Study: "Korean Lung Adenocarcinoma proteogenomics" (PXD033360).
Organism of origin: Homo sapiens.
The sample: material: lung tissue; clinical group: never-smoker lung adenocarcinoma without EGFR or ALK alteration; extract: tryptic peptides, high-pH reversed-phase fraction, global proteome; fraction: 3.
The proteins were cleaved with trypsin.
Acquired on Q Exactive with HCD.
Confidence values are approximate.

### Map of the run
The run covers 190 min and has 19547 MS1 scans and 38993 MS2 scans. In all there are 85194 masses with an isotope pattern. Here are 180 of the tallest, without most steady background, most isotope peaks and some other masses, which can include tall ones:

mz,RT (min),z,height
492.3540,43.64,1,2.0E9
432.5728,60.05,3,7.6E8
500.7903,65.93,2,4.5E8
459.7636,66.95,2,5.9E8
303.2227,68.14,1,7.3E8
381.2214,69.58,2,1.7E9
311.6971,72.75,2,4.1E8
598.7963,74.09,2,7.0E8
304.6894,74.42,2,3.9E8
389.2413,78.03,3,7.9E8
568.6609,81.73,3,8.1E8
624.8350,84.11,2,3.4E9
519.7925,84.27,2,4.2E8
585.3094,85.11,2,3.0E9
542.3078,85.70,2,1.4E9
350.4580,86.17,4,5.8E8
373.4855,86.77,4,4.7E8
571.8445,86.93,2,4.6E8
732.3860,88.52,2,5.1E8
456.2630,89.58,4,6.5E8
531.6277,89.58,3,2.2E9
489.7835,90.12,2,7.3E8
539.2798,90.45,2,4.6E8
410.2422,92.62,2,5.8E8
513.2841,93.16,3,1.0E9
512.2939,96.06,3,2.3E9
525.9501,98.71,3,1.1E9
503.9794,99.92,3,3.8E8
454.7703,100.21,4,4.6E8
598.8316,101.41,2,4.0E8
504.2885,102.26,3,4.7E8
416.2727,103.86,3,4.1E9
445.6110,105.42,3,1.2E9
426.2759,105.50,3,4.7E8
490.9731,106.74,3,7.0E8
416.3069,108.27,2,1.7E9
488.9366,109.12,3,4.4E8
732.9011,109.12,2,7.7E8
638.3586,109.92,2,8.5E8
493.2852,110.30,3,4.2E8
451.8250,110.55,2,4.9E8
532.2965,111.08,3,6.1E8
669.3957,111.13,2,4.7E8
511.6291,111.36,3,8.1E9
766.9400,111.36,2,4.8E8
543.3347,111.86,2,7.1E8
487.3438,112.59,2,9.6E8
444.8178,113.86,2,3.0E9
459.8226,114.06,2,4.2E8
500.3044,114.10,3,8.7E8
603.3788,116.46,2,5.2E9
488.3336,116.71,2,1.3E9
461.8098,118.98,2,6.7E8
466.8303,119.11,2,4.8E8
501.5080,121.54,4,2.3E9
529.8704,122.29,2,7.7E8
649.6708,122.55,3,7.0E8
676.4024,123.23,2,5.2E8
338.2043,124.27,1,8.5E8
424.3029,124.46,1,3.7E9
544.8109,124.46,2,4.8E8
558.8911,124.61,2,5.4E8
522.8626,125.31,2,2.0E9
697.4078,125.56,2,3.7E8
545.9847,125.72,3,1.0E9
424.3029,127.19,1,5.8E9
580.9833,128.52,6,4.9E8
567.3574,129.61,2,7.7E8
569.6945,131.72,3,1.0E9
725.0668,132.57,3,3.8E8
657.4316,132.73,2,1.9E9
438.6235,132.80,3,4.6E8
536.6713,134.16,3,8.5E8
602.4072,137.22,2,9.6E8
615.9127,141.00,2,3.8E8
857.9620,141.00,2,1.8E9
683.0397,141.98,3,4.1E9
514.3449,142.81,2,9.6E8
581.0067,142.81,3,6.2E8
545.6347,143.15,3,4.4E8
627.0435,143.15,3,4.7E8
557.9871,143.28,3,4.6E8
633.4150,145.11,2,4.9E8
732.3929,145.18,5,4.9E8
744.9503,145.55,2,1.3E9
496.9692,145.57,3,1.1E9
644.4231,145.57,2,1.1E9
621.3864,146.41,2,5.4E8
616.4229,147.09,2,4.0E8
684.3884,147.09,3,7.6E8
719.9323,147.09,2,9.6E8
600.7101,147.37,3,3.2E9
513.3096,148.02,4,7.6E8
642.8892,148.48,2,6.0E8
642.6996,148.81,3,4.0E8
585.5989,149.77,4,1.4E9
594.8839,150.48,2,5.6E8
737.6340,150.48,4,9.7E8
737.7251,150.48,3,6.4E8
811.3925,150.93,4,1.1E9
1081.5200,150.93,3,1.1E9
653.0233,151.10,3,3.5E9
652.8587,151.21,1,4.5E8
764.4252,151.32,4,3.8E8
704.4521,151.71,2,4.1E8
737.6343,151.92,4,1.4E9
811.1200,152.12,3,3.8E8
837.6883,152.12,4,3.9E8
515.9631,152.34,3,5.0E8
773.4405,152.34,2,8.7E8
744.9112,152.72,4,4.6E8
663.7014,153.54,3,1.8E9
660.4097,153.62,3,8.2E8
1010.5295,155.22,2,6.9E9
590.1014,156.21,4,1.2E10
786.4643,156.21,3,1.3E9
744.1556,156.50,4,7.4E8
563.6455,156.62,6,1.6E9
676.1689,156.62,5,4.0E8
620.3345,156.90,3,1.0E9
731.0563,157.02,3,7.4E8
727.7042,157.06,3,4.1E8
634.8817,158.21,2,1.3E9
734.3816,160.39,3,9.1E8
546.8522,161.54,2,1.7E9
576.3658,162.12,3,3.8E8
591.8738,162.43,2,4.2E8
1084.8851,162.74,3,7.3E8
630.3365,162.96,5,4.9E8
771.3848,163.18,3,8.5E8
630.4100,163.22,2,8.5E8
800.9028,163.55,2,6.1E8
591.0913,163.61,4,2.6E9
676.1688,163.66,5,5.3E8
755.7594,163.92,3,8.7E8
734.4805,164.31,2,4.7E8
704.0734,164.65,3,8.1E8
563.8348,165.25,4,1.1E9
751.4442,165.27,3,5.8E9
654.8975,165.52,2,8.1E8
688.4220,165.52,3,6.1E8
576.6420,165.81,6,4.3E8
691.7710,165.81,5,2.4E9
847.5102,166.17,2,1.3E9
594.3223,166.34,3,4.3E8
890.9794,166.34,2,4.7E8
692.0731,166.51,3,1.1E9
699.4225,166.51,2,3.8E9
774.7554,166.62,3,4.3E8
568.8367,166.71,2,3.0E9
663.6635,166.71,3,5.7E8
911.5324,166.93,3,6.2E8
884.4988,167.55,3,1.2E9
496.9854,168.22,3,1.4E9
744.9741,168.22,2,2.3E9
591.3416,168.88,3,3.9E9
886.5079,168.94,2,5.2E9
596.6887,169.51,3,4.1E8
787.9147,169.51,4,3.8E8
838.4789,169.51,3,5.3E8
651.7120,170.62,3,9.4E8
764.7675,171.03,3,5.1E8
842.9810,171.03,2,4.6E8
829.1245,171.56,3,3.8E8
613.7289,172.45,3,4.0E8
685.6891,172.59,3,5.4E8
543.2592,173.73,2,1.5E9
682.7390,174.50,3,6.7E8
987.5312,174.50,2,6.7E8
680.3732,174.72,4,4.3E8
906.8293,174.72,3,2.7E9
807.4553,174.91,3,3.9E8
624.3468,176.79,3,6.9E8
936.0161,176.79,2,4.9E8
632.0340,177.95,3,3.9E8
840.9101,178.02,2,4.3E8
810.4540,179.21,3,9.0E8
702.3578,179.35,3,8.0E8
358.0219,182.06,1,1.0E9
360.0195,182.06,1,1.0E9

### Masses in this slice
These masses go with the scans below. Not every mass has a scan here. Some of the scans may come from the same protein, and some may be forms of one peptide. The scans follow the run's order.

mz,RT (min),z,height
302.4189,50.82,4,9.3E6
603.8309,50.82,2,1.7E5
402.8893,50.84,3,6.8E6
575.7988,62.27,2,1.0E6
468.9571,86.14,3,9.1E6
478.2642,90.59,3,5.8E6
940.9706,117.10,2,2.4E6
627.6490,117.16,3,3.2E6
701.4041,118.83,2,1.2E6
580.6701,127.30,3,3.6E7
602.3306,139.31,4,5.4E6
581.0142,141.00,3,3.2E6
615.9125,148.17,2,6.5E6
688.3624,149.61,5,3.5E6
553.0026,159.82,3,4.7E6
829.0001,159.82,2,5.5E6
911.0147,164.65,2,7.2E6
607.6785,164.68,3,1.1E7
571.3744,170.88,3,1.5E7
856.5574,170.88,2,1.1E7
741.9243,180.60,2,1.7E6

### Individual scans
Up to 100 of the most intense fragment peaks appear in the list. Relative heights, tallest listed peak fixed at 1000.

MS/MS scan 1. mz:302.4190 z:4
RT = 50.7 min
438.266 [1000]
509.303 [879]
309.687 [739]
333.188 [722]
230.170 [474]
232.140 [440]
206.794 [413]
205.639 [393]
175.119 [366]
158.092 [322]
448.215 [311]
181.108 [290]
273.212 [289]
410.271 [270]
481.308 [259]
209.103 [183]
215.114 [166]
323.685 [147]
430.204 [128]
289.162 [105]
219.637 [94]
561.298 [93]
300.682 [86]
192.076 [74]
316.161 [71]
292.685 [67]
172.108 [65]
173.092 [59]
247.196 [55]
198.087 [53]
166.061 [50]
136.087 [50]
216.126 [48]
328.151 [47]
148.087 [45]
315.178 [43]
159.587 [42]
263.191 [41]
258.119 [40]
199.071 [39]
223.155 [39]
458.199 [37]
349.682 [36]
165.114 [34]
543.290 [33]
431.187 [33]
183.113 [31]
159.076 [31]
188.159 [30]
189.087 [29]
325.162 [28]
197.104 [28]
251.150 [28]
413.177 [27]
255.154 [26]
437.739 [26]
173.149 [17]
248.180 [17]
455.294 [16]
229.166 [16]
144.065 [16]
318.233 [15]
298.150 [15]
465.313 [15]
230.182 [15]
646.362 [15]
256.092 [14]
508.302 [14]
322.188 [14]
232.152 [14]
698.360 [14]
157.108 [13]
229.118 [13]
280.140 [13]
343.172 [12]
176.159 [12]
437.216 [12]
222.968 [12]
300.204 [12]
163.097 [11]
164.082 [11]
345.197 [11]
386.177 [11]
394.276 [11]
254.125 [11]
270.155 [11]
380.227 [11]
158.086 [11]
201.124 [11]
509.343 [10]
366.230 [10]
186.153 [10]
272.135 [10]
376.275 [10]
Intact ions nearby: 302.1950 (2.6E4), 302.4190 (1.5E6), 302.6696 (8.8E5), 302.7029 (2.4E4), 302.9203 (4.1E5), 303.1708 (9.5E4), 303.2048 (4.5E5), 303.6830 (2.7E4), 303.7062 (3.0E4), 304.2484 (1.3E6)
Marked peaks: 157.108 -> y(1)-H2O, 158.092 -> y(1)-NH3, 159.076 -> int. TG, 175.119 -> y(1), 181.108 -> int. HA-CO, 201.124 -> int. LD-CO, 209.103 -> int. HA, 215.114 -> y(2)-NH3, 216.126 -> b(4)³⁺, 219.637 -> b(2)²⁺, 223.155 -> int. HL-CO, 229.118 -> int. LD, 230.170 -> tag ion, 232.140 -> y(2), 251.150 -> int. HL, 255.154 -> b(3)²⁺, 273.212 -> a(1), 315.178 -> y(3)-H2O, 316.161 -> y(3)-NH3, 322.188 -> int. AHL, 323.685 -> b(4)²⁺, 333.188 -> y(3), 349.682 -> y(6)²⁺, 380.227 -> b(5)²⁺, 410.271 -> a(2), 430.204 -> y(4)-H2O, 431.187 -> y(4)-NH3, 437.216 -> int. AHLD, 437.739 -> b(6)²⁺, 438.266 -> b(2), 448.215 -> y(4), 481.308 -> a(3), 509.303 -> b(3), 543.290 -> y(5)-H2O, 561.298 -> y(5), 646.362 -> b(4), 698.360 -> y(6)
Proposed peptides:
  [TMT6plex]-AHAHLDTGR | almost certain, 99%
Protein: Neutral alpha-glucosidase AB (GANAB, Q14697)

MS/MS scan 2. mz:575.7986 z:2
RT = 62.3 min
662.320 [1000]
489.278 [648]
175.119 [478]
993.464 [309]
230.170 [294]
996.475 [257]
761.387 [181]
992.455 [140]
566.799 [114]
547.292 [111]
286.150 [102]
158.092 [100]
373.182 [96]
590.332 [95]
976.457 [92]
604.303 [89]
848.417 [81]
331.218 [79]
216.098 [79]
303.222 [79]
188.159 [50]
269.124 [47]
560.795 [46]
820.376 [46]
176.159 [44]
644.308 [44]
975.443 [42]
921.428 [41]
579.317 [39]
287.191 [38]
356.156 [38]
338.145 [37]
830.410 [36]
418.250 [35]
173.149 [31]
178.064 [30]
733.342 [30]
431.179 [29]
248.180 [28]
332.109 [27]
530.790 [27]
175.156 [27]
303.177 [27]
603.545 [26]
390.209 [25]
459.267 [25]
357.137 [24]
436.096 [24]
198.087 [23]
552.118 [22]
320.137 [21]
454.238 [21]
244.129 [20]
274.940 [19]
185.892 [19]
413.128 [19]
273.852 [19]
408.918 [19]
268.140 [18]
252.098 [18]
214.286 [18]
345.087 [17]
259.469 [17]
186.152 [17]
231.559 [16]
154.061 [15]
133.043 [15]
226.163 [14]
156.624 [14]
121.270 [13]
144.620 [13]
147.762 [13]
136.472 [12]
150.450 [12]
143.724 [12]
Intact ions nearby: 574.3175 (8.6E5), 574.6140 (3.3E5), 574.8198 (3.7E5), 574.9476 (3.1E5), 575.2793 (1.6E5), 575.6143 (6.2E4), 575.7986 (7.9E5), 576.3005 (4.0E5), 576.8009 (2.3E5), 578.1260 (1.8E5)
Marked peaks: 158.092 -> y(1)-NH3, 175.119 -> y(1), 198.087 -> int. SQ-H2O, 216.098 -> int. SQ, 230.170 -> tag ion, 286.150 -> y(2)-NH3, 303.177 -> y(2), 303.222 -> a(1), 331.218 -> b(1), 332.109 -> int. SED, 373.182 -> y(3)-NH3, 390.209 -> y(3), 418.250 -> b(2), 431.179 -> int. SEDV, 489.278 -> y(4), 547.292 -> b(3), 604.303 -> y(5), 644.308 -> b(4)-H2O, 662.320 -> b(4), 733.342 -> y(6), 761.387 -> b(5), 820.376 -> y(7), 830.410 -> b(6)-H2O, 848.417 -> b(6)
Proposed peptides:
  [TMT6plex]-TSEDVSQR | almost certain, 99%
Protein: MAP kinase-activating death domain protein (MADD, Q8WXG6)

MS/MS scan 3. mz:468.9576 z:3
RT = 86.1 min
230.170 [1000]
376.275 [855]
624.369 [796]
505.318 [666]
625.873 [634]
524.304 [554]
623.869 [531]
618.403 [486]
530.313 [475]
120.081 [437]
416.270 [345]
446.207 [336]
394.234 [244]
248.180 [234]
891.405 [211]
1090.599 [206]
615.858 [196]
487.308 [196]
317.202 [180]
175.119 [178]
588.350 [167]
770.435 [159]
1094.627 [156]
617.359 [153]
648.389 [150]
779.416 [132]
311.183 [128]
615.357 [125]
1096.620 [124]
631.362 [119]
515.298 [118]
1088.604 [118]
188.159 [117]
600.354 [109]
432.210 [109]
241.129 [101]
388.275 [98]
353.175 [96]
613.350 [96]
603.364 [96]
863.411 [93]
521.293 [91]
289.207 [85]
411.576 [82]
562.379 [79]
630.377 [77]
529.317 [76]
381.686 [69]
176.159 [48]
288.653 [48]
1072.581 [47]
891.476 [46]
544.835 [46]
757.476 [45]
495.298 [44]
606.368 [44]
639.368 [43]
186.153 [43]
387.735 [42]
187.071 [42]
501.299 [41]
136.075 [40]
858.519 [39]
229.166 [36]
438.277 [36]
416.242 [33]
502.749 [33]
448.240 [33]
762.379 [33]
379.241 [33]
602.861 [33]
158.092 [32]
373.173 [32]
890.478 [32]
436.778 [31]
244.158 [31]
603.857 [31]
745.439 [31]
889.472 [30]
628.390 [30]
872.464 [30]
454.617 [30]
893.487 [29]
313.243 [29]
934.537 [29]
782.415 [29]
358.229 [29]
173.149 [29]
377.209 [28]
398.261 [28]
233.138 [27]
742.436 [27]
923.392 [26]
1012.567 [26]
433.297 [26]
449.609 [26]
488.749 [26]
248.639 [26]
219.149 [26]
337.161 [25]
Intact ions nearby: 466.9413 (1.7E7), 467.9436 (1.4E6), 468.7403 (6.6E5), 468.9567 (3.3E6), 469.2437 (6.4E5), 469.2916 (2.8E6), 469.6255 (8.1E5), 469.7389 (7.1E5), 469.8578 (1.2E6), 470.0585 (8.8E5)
Marked peaks: 230.170 -> tag ion, 244.158 -> y(2)-H2O²⁺, 289.207 -> a(1), 317.202 -> b(1), 376.275 -> y(1), 379.241 -> y(4)-NH3²⁺, 388.275 -> a(2), 394.234 -> b(5)²⁺, 398.261 -> b(2)-H2O, 416.270 -> b(2), 438.277 -> y(5)²⁺, 487.308 -> y(2)-H2O, 495.298 -> y(6)²⁺, 505.318 -> y(2), 515.298 -> b(7)²⁺, 530.313 -> b(3), 544.835 -> y(7)²⁺, 603.364 -> a(4), 613.350 -> b(4)-H2O, 618.403 -> y(3), 631.362 -> b(4), 757.476 -> y(4)-NH3, 770.435 -> b(5)-NH3, 858.519 -> y(5)-NH3, 1012.567 -> b(7)-NH3
Proposed peptides:
  [TMT6plex]-SVNTRLEK[TMT6plex] | almost certain, 99%
Protein: Rho-associated protein kinase 2 (ROCK2, O75116)

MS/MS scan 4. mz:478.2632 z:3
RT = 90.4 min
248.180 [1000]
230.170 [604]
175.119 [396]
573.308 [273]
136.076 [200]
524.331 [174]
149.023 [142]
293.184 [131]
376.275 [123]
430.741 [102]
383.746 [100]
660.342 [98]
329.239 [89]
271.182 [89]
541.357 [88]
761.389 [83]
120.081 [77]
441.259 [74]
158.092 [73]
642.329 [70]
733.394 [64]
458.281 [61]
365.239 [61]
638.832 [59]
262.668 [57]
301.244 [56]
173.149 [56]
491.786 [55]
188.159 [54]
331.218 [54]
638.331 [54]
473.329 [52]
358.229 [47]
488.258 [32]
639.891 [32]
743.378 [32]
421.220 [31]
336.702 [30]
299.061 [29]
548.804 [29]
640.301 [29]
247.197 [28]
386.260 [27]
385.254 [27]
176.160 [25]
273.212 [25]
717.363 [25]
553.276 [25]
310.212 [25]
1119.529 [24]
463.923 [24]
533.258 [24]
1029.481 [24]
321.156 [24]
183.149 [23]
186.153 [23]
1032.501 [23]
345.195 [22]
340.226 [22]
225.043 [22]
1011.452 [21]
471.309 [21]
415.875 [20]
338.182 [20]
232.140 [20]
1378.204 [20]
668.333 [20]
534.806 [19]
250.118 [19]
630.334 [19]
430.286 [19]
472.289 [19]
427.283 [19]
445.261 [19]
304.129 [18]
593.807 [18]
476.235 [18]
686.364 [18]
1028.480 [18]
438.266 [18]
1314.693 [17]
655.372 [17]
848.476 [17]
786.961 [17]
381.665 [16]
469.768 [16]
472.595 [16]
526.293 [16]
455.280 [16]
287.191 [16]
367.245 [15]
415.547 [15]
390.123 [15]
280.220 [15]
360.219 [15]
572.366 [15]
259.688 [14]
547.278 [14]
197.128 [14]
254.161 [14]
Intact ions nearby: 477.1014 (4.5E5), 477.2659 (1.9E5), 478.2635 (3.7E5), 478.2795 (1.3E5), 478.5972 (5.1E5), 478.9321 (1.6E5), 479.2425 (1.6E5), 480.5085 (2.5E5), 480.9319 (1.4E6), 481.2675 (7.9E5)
Marked peaks: 158.092 -> y(1)-NH3, 175.119 -> y(1), 230.170 -> tag ion, 262.668 -> y(4)-NH3²⁺, 271.182 -> y(4)²⁺, 301.244 -> a(1), 329.239 -> b(1), 331.218 -> y(2), 336.702 -> y(5)²⁺, 367.245 -> int. PIR, 430.286 -> a(2), 430.741 -> y(7)²⁺, 458.281 -> b(2), 488.258 -> y(8)²⁺, 524.331 -> y(4)-NH3, 541.357 -> y(4), 573.308 -> b(3), 642.329 -> b(4)-H2O, 655.372 -> y(5)-NH3, 660.342 -> b(4), 733.394 -> a(5), 743.378 -> b(5)-H2O, 761.389 -> b(5)
Proposed peptides:
  [TMT6plex]-VEDSTMPIRR | almost certain, 99%
Protein: Heterochromatin protein 1-binding protein 3 (HP1BP3, Q5SSJ5)

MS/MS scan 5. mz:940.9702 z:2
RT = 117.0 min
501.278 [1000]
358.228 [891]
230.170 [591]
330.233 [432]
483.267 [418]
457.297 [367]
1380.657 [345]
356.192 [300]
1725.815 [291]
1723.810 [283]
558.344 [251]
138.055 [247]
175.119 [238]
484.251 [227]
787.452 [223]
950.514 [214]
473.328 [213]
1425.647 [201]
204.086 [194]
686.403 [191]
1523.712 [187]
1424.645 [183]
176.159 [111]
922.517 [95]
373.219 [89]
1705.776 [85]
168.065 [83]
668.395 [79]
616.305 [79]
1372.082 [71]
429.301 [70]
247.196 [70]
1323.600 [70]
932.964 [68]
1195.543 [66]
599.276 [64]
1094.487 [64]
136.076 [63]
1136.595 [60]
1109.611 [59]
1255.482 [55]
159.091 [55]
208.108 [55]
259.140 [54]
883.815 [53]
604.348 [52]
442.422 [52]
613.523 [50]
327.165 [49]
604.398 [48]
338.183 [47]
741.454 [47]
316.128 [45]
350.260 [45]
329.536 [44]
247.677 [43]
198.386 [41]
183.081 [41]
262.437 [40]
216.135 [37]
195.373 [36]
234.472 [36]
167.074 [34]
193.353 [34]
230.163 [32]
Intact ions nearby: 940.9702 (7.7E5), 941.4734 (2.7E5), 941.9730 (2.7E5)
Marked peaks: 136.076 -> Imm-Y, 159.091 -> Imm-W, 175.119 -> y(1), 230.170 -> tag ion, 259.140 -> y(2)-NH3, 316.128 -> int. WE, 327.165 -> int. QPT, 330.233 -> a(1), 356.192 -> y(3)-NH3, 358.228 -> b(1), 373.219 -> y(3), 429.301 -> a(2), 457.297 -> b(2), 483.267 -> y(4)-H2O, 484.251 -> y(4)-NH3, 501.278 -> y(4), 558.344 -> b(3), 599.276 -> y(5)-NH3, 616.305 -> y(5), 668.395 -> b(4)-H2O, 686.403 -> b(4), 787.452 -> b(5), 922.517 -> a(6), 950.514 -> b(6), 1094.487 -> y(8), 1136.595 -> b(7), 1195.543 -> y(9), 1323.600 -> y(10), 1380.657 -> b(9), 1424.645 -> y(11), 1425.647 -> y(11)+i, 1523.712 -> y(12)
Proposed peptides:
  [TMT6plex]-QVTQTYWEDQPTR | almost certain, 99%
Protein: Thrombospondin-2 (THBS2, P35442)

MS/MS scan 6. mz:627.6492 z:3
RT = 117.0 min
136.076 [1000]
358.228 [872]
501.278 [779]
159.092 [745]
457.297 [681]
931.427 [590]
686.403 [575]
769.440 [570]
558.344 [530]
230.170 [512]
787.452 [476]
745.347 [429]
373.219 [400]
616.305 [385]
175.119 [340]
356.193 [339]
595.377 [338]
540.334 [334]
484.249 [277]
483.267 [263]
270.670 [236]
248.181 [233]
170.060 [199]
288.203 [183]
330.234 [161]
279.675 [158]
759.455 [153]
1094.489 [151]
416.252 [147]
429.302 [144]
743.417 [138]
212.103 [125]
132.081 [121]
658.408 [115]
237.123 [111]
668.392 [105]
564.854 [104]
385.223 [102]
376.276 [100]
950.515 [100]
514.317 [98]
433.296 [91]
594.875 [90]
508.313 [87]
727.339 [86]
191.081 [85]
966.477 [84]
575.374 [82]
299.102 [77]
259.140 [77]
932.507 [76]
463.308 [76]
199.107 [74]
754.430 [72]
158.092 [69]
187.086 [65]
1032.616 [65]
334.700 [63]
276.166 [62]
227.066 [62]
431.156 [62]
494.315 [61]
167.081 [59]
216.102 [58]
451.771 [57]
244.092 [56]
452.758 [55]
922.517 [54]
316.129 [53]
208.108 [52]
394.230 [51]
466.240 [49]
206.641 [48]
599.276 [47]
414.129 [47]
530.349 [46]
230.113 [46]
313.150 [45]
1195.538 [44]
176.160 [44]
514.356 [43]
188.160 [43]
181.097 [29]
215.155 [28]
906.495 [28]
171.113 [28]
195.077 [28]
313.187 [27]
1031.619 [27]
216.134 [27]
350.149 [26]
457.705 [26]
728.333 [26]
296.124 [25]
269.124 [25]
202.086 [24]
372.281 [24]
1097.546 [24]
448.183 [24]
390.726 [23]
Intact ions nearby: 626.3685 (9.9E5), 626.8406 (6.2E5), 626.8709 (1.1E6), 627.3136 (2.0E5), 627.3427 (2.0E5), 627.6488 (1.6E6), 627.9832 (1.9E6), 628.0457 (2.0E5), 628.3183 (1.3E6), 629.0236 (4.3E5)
The same neutral mass as scan 5, in a different charge state and at about the same time. Shared peaks include that scan's b(5), b(6), y(1), y(3), y(4), y(5), y(8) and y(9).
Marked peaks: 136.076 -> Imm-Y, 158.092 -> y(1)-NH3, 159.092 -> Imm-W, 171.113 -> int. PT-CO, 175.119 -> y(1), 181.097 -> int. PT-H2O, 199.107 -> int. PT, 212.103 -> int. TQ-H2O, 230.113 -> int. TQ, 230.170 -> tag ion, 244.092 -> int. DQ, 259.140 -> y(2)-NH3, 276.166 -> y(2), 316.129 -> int. WE, 330.234 -> a(1), 350.149 -> int. YW, 356.193 -> y(3)-NH3, 358.228 -> b(1), 373.219 -> y(3), 429.302 -> a(2), 431.156 -> int. WED, 457.297 -> b(2), 457.705 -> y(7)-NH3²⁺, 483.267 -> y(4)-H2O, 484.249 -> y(4)-NH3, 501.278 -> y(4), 530.349 -> a(3), 540.334 -> b(3)-H2O, 558.344 -> b(3), 599.276 -> y(5)-NH3, 616.305 -> y(5), 658.408 -> a(4), 668.392 -> b(4)-H2O, 686.403 -> b(4), 727.339 -> y(6)-H2O, 745.347 -> y(6), 759.455 -> a(5), 769.440 -> b(5)-H2O, 787.452 -> b(5), 922.517 -> a(6), 931.427 -> y(7), 932.507 -> b(6)-H2O, 950.515 -> b(6), 1094.489 -> y(8), 1195.538 -> y(9)
Proposed peptides:
  [TMT6plex]-QVTQTYWEDQPTR | almost certain, 99%
Protein: Thrombospondin-2 (THBS2, P35442)

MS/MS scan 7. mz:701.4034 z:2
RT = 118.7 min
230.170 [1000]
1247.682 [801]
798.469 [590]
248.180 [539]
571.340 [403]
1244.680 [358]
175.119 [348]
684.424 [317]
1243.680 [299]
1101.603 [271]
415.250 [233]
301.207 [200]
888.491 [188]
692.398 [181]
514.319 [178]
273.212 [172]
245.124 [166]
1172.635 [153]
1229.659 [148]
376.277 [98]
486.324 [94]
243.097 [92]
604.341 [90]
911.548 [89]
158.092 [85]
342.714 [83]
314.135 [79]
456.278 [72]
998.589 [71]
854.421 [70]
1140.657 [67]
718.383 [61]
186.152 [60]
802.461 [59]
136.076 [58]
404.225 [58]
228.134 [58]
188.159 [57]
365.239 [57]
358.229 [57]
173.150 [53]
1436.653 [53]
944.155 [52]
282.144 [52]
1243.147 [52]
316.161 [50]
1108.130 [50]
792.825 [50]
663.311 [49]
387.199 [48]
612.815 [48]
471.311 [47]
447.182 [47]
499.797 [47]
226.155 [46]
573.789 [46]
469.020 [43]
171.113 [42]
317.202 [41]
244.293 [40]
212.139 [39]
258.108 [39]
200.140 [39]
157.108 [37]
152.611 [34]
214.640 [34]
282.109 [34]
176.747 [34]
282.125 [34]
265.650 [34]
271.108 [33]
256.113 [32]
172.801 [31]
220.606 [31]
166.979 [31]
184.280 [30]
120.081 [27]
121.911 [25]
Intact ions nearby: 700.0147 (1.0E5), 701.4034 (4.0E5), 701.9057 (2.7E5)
Marked peaks: 157.108 -> y(1)-H2O, 158.092 -> y(1)-NH3, 171.113 -> int. GL, 175.119 -> y(1), 200.140 -> int. LN-CO, 228.134 -> int. LN, 230.170 -> tag ion, 245.124 -> y(2)-NH3, 273.212 -> a(1), 301.207 -> b(1), 316.161 -> y(3)-NH3, 358.229 -> b(2), 387.199 -> y(4)-NH3, 404.225 -> y(4), 415.250 -> b(3), 486.324 -> a(4), 514.319 -> b(4), 571.340 -> b(5), 604.341 -> y(6), 684.424 -> b(6), 692.398 -> precursor-H2O²⁺, 718.383 -> y(7), 798.469 -> b(7), 888.491 -> y(9), 911.548 -> b(8), 998.589 -> b(9), 1101.603 -> y(12), 1140.657 -> b(11)
Proposed peptides:
  [TMT6plex]-AGGVGLNLSAASR | almost certain, 99%
Protein: Helicase-like transcription factor (HLTF, Q14527)

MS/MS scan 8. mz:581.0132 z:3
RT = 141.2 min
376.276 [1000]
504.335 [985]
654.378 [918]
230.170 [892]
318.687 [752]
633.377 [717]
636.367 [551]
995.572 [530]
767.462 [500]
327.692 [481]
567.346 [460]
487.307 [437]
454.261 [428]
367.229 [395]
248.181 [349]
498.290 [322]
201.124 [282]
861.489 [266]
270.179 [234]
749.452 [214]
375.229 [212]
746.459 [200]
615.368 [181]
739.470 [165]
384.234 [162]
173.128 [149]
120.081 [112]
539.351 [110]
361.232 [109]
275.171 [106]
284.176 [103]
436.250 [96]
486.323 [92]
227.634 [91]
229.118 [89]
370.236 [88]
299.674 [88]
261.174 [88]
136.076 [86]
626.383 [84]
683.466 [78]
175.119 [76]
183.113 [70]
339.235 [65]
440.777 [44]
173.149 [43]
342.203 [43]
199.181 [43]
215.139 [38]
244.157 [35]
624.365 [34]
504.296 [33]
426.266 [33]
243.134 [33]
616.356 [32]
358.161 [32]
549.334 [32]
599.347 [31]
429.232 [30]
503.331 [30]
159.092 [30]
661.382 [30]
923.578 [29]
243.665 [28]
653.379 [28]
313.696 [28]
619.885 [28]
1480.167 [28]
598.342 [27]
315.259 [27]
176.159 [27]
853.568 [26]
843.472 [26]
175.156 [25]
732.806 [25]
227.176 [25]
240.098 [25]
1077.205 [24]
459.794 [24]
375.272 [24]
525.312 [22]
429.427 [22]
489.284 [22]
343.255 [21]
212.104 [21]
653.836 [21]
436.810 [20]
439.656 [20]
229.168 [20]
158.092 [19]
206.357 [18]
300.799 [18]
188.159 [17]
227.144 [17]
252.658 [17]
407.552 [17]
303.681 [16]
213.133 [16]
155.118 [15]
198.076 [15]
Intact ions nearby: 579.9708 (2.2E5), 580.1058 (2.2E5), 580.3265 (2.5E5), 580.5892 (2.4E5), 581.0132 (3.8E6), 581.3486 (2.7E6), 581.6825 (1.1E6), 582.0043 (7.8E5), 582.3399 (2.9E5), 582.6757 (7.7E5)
Marked peaks: 173.128 -> int. SL-CO, 183.113 -> int. SL-H2O, 199.181 -> int. LL-CO, 201.124 -> int. SL, 215.139 -> int. LE-CO, 227.176 -> int. LL, 227.634 -> b(2)²⁺, 229.118 -> int. LD, 230.170 -> tag ion, 243.134 -> int. LE, 244.157 -> y(2)-NH3²⁺, 275.171 -> b(3)-H2O²⁺, 284.176 -> b(3)²⁺, 318.687 -> b(4)-H2O²⁺, 327.692 -> b(4)²⁺, 339.235 -> a(1), 342.203 -> int. LLD, 358.161 -> int. DLE, 367.229 -> b(1), 375.229 -> b(5)-H2O²⁺, 376.276 -> y(1), 384.234 -> b(5)²⁺, 426.266 -> a(2), 429.232 -> int. SLLD, 436.250 -> b(2)-H2O, 440.777 -> b(6)²⁺, 454.261 -> b(2), 486.323 -> y(2)-H2O, 487.307 -> y(2)-NH3, 489.284 -> b(7)-H2O²⁺, 498.290 -> b(7)²⁺, 504.335 -> y(2), 539.351 -> a(3), 549.334 -> b(3)-H2O, 567.346 -> b(3), 615.368 -> y(3)-H2O, 616.356 -> y(3)-NH3, 626.383 -> a(4), 633.377 -> y(3), 636.367 -> b(4)-H2O, 654.378 -> b(4), 739.470 -> a(5), 746.459 -> y(4), 749.452 -> b(5)-H2O, 767.462 -> b(5), 843.472 -> y(5)-H2O, 861.489 -> y(5), 995.572 -> b(7)
Proposed peptides:
  [TMT6plex]-HSLSLLDLEQK[TMT6plex] | almost certain, 99%
Protein: Peroxisomal biogenesis factor 3 (PEX3, P56589)

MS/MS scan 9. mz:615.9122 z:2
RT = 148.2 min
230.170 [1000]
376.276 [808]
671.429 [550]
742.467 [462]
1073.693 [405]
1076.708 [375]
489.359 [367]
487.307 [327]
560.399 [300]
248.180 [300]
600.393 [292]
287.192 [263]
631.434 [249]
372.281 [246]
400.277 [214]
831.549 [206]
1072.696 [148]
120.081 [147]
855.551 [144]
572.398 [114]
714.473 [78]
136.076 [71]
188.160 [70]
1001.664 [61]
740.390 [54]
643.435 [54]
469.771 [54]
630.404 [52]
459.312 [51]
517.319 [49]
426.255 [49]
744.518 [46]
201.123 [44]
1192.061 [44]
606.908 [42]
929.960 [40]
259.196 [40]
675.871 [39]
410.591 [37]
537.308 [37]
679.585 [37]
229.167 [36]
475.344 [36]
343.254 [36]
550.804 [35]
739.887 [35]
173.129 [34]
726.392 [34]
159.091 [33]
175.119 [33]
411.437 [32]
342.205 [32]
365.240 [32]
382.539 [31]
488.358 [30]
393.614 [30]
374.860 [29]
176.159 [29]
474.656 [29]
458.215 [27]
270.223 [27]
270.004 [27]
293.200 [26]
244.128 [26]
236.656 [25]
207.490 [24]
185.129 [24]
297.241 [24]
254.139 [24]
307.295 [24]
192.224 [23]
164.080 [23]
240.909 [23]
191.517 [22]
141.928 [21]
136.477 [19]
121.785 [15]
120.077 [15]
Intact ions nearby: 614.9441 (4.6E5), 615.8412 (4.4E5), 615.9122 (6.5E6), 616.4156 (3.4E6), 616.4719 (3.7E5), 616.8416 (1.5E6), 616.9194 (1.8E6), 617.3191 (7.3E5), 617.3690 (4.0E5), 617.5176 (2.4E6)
Marked peaks: 173.129 -> int. LS-CO, 185.129 -> int. LA, 201.123 -> int. LS, 230.170 -> tag ion, 259.196 -> a(1), 287.192 -> b(1), 372.281 -> a(2), 376.276 -> y(1), 400.277 -> b(2), 459.312 -> a(3), 487.307 -> b(3), 489.359 -> y(2), 560.399 -> y(3), 572.398 -> a(4), 600.393 -> b(4), 606.908 -> precursor-H2O²⁺, 631.434 -> y(4), 643.435 -> a(5), 671.429 -> b(5), 714.473 -> a(6), 742.467 -> b(6), 744.518 -> y(5), 831.549 -> y(6), 855.551 -> b(7)
Proposed peptides:
  [TMT6plex]-GLSLAALK[TMT6plex] | almost certain, 99%
Protein: Histone H1.5 (H1-5, P16401)

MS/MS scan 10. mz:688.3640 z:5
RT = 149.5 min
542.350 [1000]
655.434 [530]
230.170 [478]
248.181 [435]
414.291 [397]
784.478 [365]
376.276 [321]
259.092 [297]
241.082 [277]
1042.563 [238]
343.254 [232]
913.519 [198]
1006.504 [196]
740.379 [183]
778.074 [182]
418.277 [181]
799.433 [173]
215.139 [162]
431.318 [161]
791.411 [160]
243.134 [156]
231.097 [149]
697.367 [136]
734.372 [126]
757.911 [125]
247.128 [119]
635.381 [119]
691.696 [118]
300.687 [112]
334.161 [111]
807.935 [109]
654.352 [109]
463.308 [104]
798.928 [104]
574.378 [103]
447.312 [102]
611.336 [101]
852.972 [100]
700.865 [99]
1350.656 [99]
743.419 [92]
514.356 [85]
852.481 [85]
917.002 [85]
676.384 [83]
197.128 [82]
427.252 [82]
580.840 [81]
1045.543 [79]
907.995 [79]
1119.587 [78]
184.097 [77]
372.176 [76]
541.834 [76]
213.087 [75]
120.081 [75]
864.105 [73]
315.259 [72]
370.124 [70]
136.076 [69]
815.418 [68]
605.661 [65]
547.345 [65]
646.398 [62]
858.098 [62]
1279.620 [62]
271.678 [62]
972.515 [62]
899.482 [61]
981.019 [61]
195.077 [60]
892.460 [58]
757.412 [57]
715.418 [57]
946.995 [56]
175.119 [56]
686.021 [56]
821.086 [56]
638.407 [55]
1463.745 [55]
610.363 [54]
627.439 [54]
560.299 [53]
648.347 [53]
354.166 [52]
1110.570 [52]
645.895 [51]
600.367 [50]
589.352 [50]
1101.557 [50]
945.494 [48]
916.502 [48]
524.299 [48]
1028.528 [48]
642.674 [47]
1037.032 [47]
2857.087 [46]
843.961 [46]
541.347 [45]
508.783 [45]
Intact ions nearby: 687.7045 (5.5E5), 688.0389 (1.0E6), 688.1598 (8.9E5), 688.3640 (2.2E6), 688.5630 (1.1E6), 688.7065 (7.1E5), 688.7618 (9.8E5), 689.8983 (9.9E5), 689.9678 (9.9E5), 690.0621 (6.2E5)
Marked peaks: 120.081 -> Imm-F, 230.170 -> tag ion, 315.259 -> a(1), 343.254 -> b(1), 354.166 -> int. LEE-H2O, 372.176 -> int. LEE, 376.276 -> y(1), 414.291 -> b(2), 418.277 -> y(4)²⁺, 514.356 -> a(3), 524.299 -> y(6)-NH3²⁺, 542.350 -> b(3), 580.840 -> y(7)-NH3²⁺, 589.352 -> y(7)²⁺, 627.439 -> a(4), 638.407 -> b(4)-NH3, 645.895 -> y(8)²⁺, 646.398 -> y(8)²⁺+i, 655.434 -> b(4), 784.478 -> b(5), 913.519 -> b(6), 1042.563 -> b(7)
Proposed peptides:
  [TMT6plex]-IAQLEEELEEEQSNM[Oxidation]ELLNDRFRK[TMT6plex] | highly likely, 90%
Protein: Myosin-10 (MYH10, P35580)

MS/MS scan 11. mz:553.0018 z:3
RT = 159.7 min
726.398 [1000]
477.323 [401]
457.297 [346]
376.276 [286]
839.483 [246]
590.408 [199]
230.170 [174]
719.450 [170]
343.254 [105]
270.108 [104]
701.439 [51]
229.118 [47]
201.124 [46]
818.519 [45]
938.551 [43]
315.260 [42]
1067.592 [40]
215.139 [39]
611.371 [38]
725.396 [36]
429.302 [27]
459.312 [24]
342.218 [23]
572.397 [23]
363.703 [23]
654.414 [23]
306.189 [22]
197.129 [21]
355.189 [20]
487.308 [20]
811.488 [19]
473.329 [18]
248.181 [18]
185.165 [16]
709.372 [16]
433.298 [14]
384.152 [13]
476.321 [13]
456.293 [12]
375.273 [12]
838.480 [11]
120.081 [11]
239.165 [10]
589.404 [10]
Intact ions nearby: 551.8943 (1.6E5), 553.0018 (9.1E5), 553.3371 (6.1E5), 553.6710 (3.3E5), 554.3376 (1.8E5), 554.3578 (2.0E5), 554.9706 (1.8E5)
Marked peaks: 197.129 -> int. LT-H2O, 201.124 -> int. DI-CO, 215.139 -> int. LT, 229.118 -> int. DI, 230.170 -> tag ion, 239.165 -> y(2)²⁺, 270.108 -> int. PGD, 315.260 -> a(1), 343.254 -> b(1), 376.276 -> y(1), 384.152 -> int. NPGD, 429.302 -> a(2), 457.297 -> b(2), 459.312 -> y(2)-H2O, 477.323 -> y(2), 572.397 -> y(3)-H2O, 590.408 -> y(3), 611.371 -> b(4), 701.439 -> y(4)-H2O, 709.372 -> b(5)-NH3, 719.450 -> y(4), 726.398 -> b(5), 811.488 -> a(6), 818.519 -> y(5), 839.483 -> b(6), 938.551 -> b(7), 1067.592 -> b(8)
Proposed peptides:
  [TMT6plex]-LNPGDIVELTK[TMT6plex] | almost certain, 99%
Protein: Proto-oncogene vav (VAV1, P15498)

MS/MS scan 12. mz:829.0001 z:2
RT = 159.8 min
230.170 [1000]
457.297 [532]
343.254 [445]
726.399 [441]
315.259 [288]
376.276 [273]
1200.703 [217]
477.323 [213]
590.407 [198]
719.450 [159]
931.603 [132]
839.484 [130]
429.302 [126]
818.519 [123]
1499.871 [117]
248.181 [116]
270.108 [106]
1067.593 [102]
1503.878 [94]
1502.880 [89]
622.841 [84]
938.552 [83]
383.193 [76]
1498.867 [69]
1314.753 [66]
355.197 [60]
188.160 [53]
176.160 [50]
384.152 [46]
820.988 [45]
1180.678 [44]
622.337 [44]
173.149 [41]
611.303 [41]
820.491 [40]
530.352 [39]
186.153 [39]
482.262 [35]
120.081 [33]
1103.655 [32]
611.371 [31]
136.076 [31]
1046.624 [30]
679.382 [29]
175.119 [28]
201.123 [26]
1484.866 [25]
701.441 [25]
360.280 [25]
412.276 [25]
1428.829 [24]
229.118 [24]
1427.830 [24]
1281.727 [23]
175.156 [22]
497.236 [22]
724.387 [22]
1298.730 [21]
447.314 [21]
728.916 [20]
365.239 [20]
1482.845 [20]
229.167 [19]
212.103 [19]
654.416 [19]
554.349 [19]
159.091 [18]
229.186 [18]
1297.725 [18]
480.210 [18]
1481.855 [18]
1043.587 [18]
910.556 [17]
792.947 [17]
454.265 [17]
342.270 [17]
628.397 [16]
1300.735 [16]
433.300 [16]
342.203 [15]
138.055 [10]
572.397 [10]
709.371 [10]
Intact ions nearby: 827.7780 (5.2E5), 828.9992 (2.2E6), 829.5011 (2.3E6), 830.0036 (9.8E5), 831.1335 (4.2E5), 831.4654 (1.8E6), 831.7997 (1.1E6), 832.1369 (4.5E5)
Same neutral mass as scan 11, in a different charge state and at about the same time. Recurring here: that scan's b(6), b(7), b(8), y(1), y(2), y(3), y(4) and y(5).
Marked peaks: 201.123 -> int. DI-CO, 212.103 -> int. NP, 229.118 -> int. DI, 230.170 -> tag ion, 270.108 -> int. PGD, 315.259 -> a(1), 342.203 -> int. IVE, 343.254 -> b(1), 376.276 -> y(1), 383.193 -> int. PGDI, 384.152 -> int. NPGD, 429.302 -> a(2), 457.297 -> b(2), 477.323 -> y(2), 482.262 -> int. PGDIV, 554.349 -> b(3), 572.397 -> y(3)-H2O, 590.407 -> y(3), 611.303 -> int. PGDIVE, 611.371 -> b(4), 701.441 -> y(4)-H2O, 709.371 -> b(5)-NH3, 719.450 -> y(4), 726.399 -> b(5), 818.519 -> y(5), 820.491 -> precursor-NH3²⁺, 820.988 -> precursor-NH3²⁺+i, 839.484 -> b(6), 910.556 -> a(7), 931.603 -> y(6), 938.552 -> b(7), 1046.624 -> y(7), 1067.593 -> b(8), 1103.655 -> y(8), 1180.678 -> b(9), 1200.703 -> y(9), 1281.727 -> b(10), 1297.725 -> y(10)-NH3, 1298.730 -> y(10)-NH3+i, 1314.753 -> y(10)
Proposed peptides:
  [TMT6plex]-LNPGDIVELTK[TMT6plex] | almost certain, 99%
Protein: Proto-oncogene vav (VAV1, P15498)

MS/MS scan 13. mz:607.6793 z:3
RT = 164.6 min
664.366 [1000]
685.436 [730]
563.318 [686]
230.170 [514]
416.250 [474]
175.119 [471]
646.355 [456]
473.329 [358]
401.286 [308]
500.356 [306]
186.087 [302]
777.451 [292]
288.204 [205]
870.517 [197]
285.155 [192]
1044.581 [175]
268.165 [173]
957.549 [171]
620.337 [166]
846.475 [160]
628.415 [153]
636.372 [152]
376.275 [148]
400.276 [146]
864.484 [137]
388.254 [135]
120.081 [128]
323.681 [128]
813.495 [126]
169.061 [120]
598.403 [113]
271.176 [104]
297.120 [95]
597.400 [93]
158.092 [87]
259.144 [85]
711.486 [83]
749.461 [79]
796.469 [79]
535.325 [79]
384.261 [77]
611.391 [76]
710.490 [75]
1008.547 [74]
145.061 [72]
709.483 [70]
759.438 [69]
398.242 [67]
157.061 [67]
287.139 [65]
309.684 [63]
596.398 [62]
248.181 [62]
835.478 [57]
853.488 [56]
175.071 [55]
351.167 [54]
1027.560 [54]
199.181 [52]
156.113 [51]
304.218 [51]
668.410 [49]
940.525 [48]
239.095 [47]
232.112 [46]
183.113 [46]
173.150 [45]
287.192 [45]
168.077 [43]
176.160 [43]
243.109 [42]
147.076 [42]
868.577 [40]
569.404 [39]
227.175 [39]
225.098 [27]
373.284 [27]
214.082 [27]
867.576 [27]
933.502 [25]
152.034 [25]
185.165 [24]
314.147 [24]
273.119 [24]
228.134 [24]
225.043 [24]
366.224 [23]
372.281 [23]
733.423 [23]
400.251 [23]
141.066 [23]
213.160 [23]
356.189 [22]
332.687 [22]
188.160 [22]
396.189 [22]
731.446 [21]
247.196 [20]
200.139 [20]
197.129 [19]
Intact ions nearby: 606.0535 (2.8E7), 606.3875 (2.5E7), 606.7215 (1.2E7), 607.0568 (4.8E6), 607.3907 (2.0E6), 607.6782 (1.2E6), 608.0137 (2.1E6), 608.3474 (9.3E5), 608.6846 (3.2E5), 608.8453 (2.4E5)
Marked peaks: 120.081 -> Imm-F, 145.061 -> int. SG, 147.076 -> int. SS-CO, 157.061 -> int. SS-H2O, 158.092 -> y(1)-NH3, 175.071 -> int. SS, 175.119 -> y(1), 185.165 -> int. VL-CO, 186.087 -> int. GQ, 199.181 -> int. LL-CO, 200.139 -> int. QV-CO, 213.160 -> int. VL, 227.175 -> int. LL, 228.134 -> int. QV, 230.170 -> tag ion, 243.109 -> int. GQG, 271.176 -> y(2)-NH3, 273.119 -> int. SGQ, 285.155 -> int. GQV, 288.204 -> y(2), 314.147 -> int. QGQ, 384.261 -> y(3)-NH3, 388.254 -> a(1), 398.242 -> int. GQVL, 401.286 -> y(3), 416.250 -> b(1), 500.356 -> y(4), 535.325 -> a(2), 563.318 -> b(2), 611.391 -> y(5)-NH3, 628.415 -> y(5), 636.372 -> a(3), 646.355 -> b(3)-H2O, 664.366 -> b(3), 668.410 -> y(6)-NH3, 685.436 -> y(6), 749.461 -> a(4), 759.438 -> b(4)-H2O, 777.451 -> b(4), 796.469 -> y(7)-NH3, 813.495 -> y(7), 846.475 -> b(5)-H2O, 853.488 -> y(8)-NH3, 864.484 -> b(5), 870.517 -> y(8), 933.502 -> b(6)-H2O, 940.525 -> y(9)-NH3, 957.549 -> y(9), 1027.560 -> y(10)-NH3, 1044.581 -> y(10)
Proposed peptides:
  [TMT6plex]-WFTLSSGQGQVLLR | almost certain, 99%
Protein: Extended synaptotagmin-1 (ESYT1, Q9BSJ8)

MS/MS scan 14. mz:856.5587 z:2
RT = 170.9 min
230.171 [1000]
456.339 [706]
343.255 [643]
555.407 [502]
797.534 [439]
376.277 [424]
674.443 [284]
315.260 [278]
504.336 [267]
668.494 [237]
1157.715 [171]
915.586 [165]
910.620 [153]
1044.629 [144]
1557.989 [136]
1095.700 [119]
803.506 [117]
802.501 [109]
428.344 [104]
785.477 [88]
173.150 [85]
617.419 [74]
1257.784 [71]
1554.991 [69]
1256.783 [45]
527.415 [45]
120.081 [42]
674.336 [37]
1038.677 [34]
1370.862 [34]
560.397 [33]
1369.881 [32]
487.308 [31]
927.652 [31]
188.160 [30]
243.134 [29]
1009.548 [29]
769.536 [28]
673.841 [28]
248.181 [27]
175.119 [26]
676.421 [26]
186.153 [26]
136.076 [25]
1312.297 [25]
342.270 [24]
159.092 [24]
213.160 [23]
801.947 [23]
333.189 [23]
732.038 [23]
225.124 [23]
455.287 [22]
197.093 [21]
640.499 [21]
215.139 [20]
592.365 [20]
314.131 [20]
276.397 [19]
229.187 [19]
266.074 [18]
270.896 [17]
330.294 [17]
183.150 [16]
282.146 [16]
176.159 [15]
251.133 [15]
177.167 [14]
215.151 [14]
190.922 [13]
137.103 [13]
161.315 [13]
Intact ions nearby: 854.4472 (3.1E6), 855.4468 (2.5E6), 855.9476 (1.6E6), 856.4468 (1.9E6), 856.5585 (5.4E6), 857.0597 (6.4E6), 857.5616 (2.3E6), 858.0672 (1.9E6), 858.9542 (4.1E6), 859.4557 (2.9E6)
Marked peaks: 213.160 -> int. LV, 215.139 -> int. LE-CO, 225.124 -> int. LE-H2O, 230.171 -> tag ion, 243.134 -> int. LE, 315.260 -> a(1), 343.255 -> b(1), 376.277 -> y(1), 428.344 -> a(2), 455.287 -> int. LVLE, 456.339 -> b(2), 487.308 -> y(2)-NH3, 504.336 -> y(2), 527.415 -> a(3), 555.407 -> b(3), 617.419 -> y(3), 640.499 -> a(4), 668.494 -> b(4), 674.443 -> y(4), 769.536 -> a(5), 785.477 -> y(5)-NH3, 797.534 -> b(5), 802.501 -> y(5), 910.620 -> b(6), 915.586 -> y(6), 1038.677 -> b(7), 1044.629 -> y(7), 1095.700 -> b(8), 1157.715 -> y(8), 1256.783 -> y(9)
Proposed peptides:
  [TMT6plex]-LLVLELQGLQK[TMT6plex] | almost certain, 99%
Protein: Neutral alpha-glucosidase AB (GANAB, Q14697)

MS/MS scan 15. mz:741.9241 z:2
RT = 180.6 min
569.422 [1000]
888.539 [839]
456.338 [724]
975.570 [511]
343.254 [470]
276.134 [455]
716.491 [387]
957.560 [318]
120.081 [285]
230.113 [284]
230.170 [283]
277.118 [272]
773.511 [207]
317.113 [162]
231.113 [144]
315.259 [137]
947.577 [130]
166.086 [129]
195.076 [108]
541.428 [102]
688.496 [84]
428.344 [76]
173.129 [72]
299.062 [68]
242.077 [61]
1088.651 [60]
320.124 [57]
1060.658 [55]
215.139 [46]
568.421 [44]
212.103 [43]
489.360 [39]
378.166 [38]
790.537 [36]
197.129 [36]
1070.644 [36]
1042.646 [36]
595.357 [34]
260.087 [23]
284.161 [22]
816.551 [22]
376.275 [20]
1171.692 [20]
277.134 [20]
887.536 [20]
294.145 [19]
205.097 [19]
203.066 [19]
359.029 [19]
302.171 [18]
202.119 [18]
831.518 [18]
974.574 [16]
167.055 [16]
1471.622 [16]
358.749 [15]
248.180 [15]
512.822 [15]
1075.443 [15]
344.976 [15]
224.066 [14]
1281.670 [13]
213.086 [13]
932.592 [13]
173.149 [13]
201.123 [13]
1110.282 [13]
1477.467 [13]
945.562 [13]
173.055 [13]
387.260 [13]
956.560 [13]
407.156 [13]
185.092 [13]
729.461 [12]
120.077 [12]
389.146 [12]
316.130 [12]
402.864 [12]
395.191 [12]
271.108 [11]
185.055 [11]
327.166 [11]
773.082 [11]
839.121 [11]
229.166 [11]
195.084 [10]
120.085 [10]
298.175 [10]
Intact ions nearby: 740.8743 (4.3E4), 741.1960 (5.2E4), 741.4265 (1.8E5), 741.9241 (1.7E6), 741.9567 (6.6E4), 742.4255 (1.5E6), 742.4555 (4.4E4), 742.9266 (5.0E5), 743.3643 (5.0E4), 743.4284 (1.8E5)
Marked peaks: 120.081 -> Imm-F, 166.086 -> y(1), 173.055 -> int. GD, 173.129 -> int. SI-CO, 185.055 -> int. DS-H2O, 197.129 -> int. IT-H2O, 201.123 -> int. SI, 202.119 -> int. TQ-CO, 203.066 -> int. DS, 205.097 -> int. FG, 212.103 -> int. TQ-H2O, 215.139 -> int. IT, 230.113 -> int. TQ, 230.170 -> tag ion, 242.077 -> int. GDS-H2O, 260.087 -> int. GDS, 276.134 -> y(2)-H2O, 277.118 -> y(2)-NH3, 284.161 -> int. SIT-H2O, 294.145 -> y(2), 302.171 -> int. SIT, 315.259 -> a(1), 320.124 -> int. FGD, 343.254 -> b(1), 378.166 -> y(3)-NH3, 395.191 -> y(3), 407.156 -> int. FGDS, 428.344 -> a(2), 456.338 -> b(2), 541.428 -> a(3), 569.422 -> b(3), 688.496 -> a(4), 716.491 -> b(4), 773.511 -> b(5), 888.539 -> b(6), 947.577 -> a(7), 957.560 -> b(7)-H2O, 975.570 -> b(7), 1060.658 -> a(8), 1070.644 -> b(8)-H2O, 1088.651 -> b(8), 1171.692 -> b(9)-H2O
Proposed peptides:
  [TMT6plex]-LLLFGDSITQF | almost certain, 99%
Protein: Isoamyl acetate-hydrolyzing esterase 1 homolog (IAH1, Q2TAA2)

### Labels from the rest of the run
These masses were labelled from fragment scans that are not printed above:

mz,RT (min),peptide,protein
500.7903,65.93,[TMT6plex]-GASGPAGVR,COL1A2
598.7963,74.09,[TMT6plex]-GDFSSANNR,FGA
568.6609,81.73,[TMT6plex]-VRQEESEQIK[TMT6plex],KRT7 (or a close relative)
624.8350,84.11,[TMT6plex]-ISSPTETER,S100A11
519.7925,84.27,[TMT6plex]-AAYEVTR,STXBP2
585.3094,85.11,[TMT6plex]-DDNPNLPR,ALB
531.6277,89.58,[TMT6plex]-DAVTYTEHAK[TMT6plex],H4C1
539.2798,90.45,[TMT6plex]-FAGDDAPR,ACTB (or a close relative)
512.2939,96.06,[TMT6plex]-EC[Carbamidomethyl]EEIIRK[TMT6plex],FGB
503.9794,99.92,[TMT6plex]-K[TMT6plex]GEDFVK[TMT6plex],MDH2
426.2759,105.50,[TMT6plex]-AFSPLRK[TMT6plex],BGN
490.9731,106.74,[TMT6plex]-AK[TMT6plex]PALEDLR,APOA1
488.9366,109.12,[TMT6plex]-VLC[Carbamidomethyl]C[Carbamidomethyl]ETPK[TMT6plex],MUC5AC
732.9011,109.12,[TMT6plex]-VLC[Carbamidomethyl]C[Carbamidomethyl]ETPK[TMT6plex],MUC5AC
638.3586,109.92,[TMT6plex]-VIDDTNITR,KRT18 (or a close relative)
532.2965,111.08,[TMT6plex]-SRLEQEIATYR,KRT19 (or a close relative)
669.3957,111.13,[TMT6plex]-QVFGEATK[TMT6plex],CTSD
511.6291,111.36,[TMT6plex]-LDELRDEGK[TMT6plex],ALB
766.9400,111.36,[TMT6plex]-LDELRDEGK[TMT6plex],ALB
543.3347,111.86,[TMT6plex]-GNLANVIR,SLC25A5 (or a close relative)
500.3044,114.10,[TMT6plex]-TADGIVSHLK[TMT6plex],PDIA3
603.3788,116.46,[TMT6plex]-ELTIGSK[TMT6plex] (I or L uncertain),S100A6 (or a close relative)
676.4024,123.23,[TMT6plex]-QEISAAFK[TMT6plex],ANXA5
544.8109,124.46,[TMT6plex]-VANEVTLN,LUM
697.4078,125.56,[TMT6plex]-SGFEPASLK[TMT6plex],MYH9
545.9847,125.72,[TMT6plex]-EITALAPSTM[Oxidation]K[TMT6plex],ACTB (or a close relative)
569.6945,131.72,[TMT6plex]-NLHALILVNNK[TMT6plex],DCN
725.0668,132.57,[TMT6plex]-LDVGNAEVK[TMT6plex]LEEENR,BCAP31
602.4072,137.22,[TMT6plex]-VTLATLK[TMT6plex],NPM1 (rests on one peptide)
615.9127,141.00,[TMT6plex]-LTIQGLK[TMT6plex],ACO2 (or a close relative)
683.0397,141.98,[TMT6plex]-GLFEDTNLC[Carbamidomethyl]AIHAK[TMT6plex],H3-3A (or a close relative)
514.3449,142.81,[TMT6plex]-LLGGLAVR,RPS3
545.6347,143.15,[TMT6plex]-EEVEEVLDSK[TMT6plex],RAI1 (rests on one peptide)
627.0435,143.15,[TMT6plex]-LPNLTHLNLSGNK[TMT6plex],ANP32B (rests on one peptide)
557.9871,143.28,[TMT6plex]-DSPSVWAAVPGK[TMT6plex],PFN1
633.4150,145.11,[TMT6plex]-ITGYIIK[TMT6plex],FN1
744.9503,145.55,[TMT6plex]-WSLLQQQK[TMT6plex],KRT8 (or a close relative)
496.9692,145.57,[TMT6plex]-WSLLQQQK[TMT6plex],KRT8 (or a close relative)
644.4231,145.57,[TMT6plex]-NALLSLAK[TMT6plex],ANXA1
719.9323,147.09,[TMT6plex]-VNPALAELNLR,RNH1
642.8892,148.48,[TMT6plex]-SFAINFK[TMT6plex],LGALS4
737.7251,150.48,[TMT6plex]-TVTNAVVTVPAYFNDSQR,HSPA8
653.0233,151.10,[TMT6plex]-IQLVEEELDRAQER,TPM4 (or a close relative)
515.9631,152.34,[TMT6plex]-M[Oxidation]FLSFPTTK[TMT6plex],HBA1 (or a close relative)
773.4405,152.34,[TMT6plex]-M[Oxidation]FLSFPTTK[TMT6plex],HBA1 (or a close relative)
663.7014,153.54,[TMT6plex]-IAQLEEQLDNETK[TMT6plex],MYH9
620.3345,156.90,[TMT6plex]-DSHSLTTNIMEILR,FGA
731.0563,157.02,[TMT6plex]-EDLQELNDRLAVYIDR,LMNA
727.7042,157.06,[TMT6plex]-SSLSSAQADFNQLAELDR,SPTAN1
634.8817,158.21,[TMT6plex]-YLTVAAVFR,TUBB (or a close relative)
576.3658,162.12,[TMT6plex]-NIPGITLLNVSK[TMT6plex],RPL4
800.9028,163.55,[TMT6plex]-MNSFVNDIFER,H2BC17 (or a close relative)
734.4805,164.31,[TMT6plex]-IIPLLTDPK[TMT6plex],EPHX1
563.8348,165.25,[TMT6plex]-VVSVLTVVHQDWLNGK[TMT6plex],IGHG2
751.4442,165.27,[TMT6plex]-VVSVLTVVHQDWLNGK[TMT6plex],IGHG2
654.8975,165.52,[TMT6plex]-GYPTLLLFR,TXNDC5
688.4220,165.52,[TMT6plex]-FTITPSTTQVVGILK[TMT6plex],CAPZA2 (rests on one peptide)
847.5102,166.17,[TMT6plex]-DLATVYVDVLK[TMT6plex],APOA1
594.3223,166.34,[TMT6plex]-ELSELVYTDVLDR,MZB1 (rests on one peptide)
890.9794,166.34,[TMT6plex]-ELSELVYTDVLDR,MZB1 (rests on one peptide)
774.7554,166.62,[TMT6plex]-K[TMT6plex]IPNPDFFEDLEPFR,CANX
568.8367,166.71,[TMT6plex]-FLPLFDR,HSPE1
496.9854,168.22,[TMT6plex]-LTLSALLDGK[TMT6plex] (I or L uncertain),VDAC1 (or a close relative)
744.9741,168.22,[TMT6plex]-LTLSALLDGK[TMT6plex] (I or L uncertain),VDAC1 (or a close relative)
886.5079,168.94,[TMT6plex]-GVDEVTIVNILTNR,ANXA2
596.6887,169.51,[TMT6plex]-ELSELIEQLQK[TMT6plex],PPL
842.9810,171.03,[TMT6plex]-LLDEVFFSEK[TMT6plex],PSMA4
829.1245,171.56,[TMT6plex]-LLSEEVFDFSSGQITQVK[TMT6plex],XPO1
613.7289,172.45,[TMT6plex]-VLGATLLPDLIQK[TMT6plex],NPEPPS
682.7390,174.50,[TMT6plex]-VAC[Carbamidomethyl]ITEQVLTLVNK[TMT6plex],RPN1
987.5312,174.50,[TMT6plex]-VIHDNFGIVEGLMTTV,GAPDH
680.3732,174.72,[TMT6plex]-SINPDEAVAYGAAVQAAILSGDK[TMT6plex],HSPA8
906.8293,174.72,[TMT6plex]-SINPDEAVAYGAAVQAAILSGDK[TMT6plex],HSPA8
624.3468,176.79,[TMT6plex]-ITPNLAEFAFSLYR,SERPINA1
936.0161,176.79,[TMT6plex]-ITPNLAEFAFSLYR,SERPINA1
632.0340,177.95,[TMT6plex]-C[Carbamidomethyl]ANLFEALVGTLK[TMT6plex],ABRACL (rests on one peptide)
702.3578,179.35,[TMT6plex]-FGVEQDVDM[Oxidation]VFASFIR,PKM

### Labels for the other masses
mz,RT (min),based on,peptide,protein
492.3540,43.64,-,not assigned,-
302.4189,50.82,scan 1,[TMT6plex]-AHAHLDTGR,GANAB
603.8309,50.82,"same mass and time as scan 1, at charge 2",[TMT6plex]-AHAHLDTGR,GANAB
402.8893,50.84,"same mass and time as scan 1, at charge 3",[TMT6plex]-AHAHLDTGR,GANAB
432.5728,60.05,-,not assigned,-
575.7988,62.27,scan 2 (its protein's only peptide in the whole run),[TMT6plex]-TSEDVSQR,MADD (rests on one peptide)
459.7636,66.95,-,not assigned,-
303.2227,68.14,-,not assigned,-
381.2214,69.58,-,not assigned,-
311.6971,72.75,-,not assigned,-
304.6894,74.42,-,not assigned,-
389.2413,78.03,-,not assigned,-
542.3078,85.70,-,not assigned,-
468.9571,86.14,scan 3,[TMT6plex]-SVNTRLEK[TMT6plex],ROCK2
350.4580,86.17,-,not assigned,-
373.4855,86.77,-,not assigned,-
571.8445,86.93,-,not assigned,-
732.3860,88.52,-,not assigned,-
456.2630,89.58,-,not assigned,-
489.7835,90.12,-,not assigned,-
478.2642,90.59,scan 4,[TMT6plex]-VEDSTMPIRR,HP1BP3
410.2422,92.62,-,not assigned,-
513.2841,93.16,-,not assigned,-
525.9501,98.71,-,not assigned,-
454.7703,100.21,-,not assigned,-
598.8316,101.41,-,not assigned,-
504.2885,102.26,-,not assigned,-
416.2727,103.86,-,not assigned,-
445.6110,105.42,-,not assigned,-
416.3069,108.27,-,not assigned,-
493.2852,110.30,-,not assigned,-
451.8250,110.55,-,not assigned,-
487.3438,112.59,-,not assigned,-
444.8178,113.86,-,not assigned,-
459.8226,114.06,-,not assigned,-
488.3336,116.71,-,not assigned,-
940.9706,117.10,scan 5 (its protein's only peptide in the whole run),[TMT6plex]-QVTQTYWEDQPTR,THBS2 (rests on one peptide)
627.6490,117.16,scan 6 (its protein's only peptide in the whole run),[TMT6plex]-QVTQTYWEDQPTR,THBS2 (rests on one peptide)
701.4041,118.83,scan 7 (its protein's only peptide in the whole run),[TMT6plex]-AGGVGLNLSAASR,HLTF (rests on one peptide)
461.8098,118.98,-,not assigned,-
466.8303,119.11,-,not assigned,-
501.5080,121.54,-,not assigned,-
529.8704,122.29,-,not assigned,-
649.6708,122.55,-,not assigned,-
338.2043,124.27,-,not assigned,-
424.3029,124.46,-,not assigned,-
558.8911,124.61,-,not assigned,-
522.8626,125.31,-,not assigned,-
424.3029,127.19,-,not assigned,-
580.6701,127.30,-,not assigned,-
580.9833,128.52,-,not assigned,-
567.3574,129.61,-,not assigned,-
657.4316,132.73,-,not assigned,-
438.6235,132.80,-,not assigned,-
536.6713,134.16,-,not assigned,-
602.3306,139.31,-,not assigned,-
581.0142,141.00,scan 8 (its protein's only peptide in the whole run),[TMT6plex]-HSLSLLDLEQK[TMT6plex],PEX3 (rests on one peptide)
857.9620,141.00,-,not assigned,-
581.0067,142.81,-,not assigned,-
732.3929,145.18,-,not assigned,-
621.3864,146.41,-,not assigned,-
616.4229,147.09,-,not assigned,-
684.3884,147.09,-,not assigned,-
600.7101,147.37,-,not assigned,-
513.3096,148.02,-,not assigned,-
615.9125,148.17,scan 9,[TMT6plex]-GLSLAALK[TMT6plex],H1-5
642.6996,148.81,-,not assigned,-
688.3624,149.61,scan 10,[TMT6plex]-IAQLEEELEEEQSNM[Oxidation]ELLNDRFRK[TMT6plex],MYH10
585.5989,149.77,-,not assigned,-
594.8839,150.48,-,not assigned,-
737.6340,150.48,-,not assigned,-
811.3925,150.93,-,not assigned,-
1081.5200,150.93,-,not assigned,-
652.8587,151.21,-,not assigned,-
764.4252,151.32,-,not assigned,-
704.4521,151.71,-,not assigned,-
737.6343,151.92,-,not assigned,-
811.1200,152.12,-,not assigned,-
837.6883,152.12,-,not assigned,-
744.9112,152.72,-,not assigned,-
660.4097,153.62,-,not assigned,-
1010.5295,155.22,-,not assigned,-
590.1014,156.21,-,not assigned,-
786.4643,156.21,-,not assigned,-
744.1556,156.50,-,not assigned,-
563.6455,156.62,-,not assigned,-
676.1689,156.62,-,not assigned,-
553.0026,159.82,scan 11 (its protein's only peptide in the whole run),[TMT6plex]-LNPGDIVELTK[TMT6plex],VAV1 (rests on one peptide)
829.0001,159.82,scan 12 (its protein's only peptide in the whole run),[TMT6plex]-LNPGDIVELTK[TMT6plex],VAV1 (rests on one peptide)
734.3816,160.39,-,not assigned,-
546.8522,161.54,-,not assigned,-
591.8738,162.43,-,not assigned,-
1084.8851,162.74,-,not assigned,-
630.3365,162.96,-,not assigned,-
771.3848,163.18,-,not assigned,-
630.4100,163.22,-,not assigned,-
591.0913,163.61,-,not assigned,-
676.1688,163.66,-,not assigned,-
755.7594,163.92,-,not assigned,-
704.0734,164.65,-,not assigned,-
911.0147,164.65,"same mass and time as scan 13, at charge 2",[TMT6plex]-WFTLSSGQGQVLLR,ESYT1
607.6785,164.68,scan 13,[TMT6plex]-WFTLSSGQGQVLLR,ESYT1
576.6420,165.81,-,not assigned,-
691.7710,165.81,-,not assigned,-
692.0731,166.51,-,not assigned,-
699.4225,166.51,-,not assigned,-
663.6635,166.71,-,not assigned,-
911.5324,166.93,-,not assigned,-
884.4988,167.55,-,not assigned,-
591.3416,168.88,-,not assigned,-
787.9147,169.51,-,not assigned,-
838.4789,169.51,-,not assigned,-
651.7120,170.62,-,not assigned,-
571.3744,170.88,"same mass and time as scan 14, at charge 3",[TMT6plex]-LLVLELQGLQK[TMT6plex],GANAB
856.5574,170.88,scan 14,[TMT6plex]-LLVLELQGLQK[TMT6plex],GANAB
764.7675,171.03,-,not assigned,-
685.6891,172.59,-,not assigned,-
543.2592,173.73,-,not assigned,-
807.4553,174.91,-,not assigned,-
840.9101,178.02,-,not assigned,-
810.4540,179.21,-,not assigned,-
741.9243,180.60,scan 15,[TMT6plex]-LLLFGDSITQF,IAH1
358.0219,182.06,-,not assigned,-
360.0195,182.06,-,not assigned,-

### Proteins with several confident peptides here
- Scans 1 and 14: 2 peptides of Neutral alpha-glucosidase AB (GANAB, Q14697). These scans cover residues 86-96 and 675-683 of its 944 residues.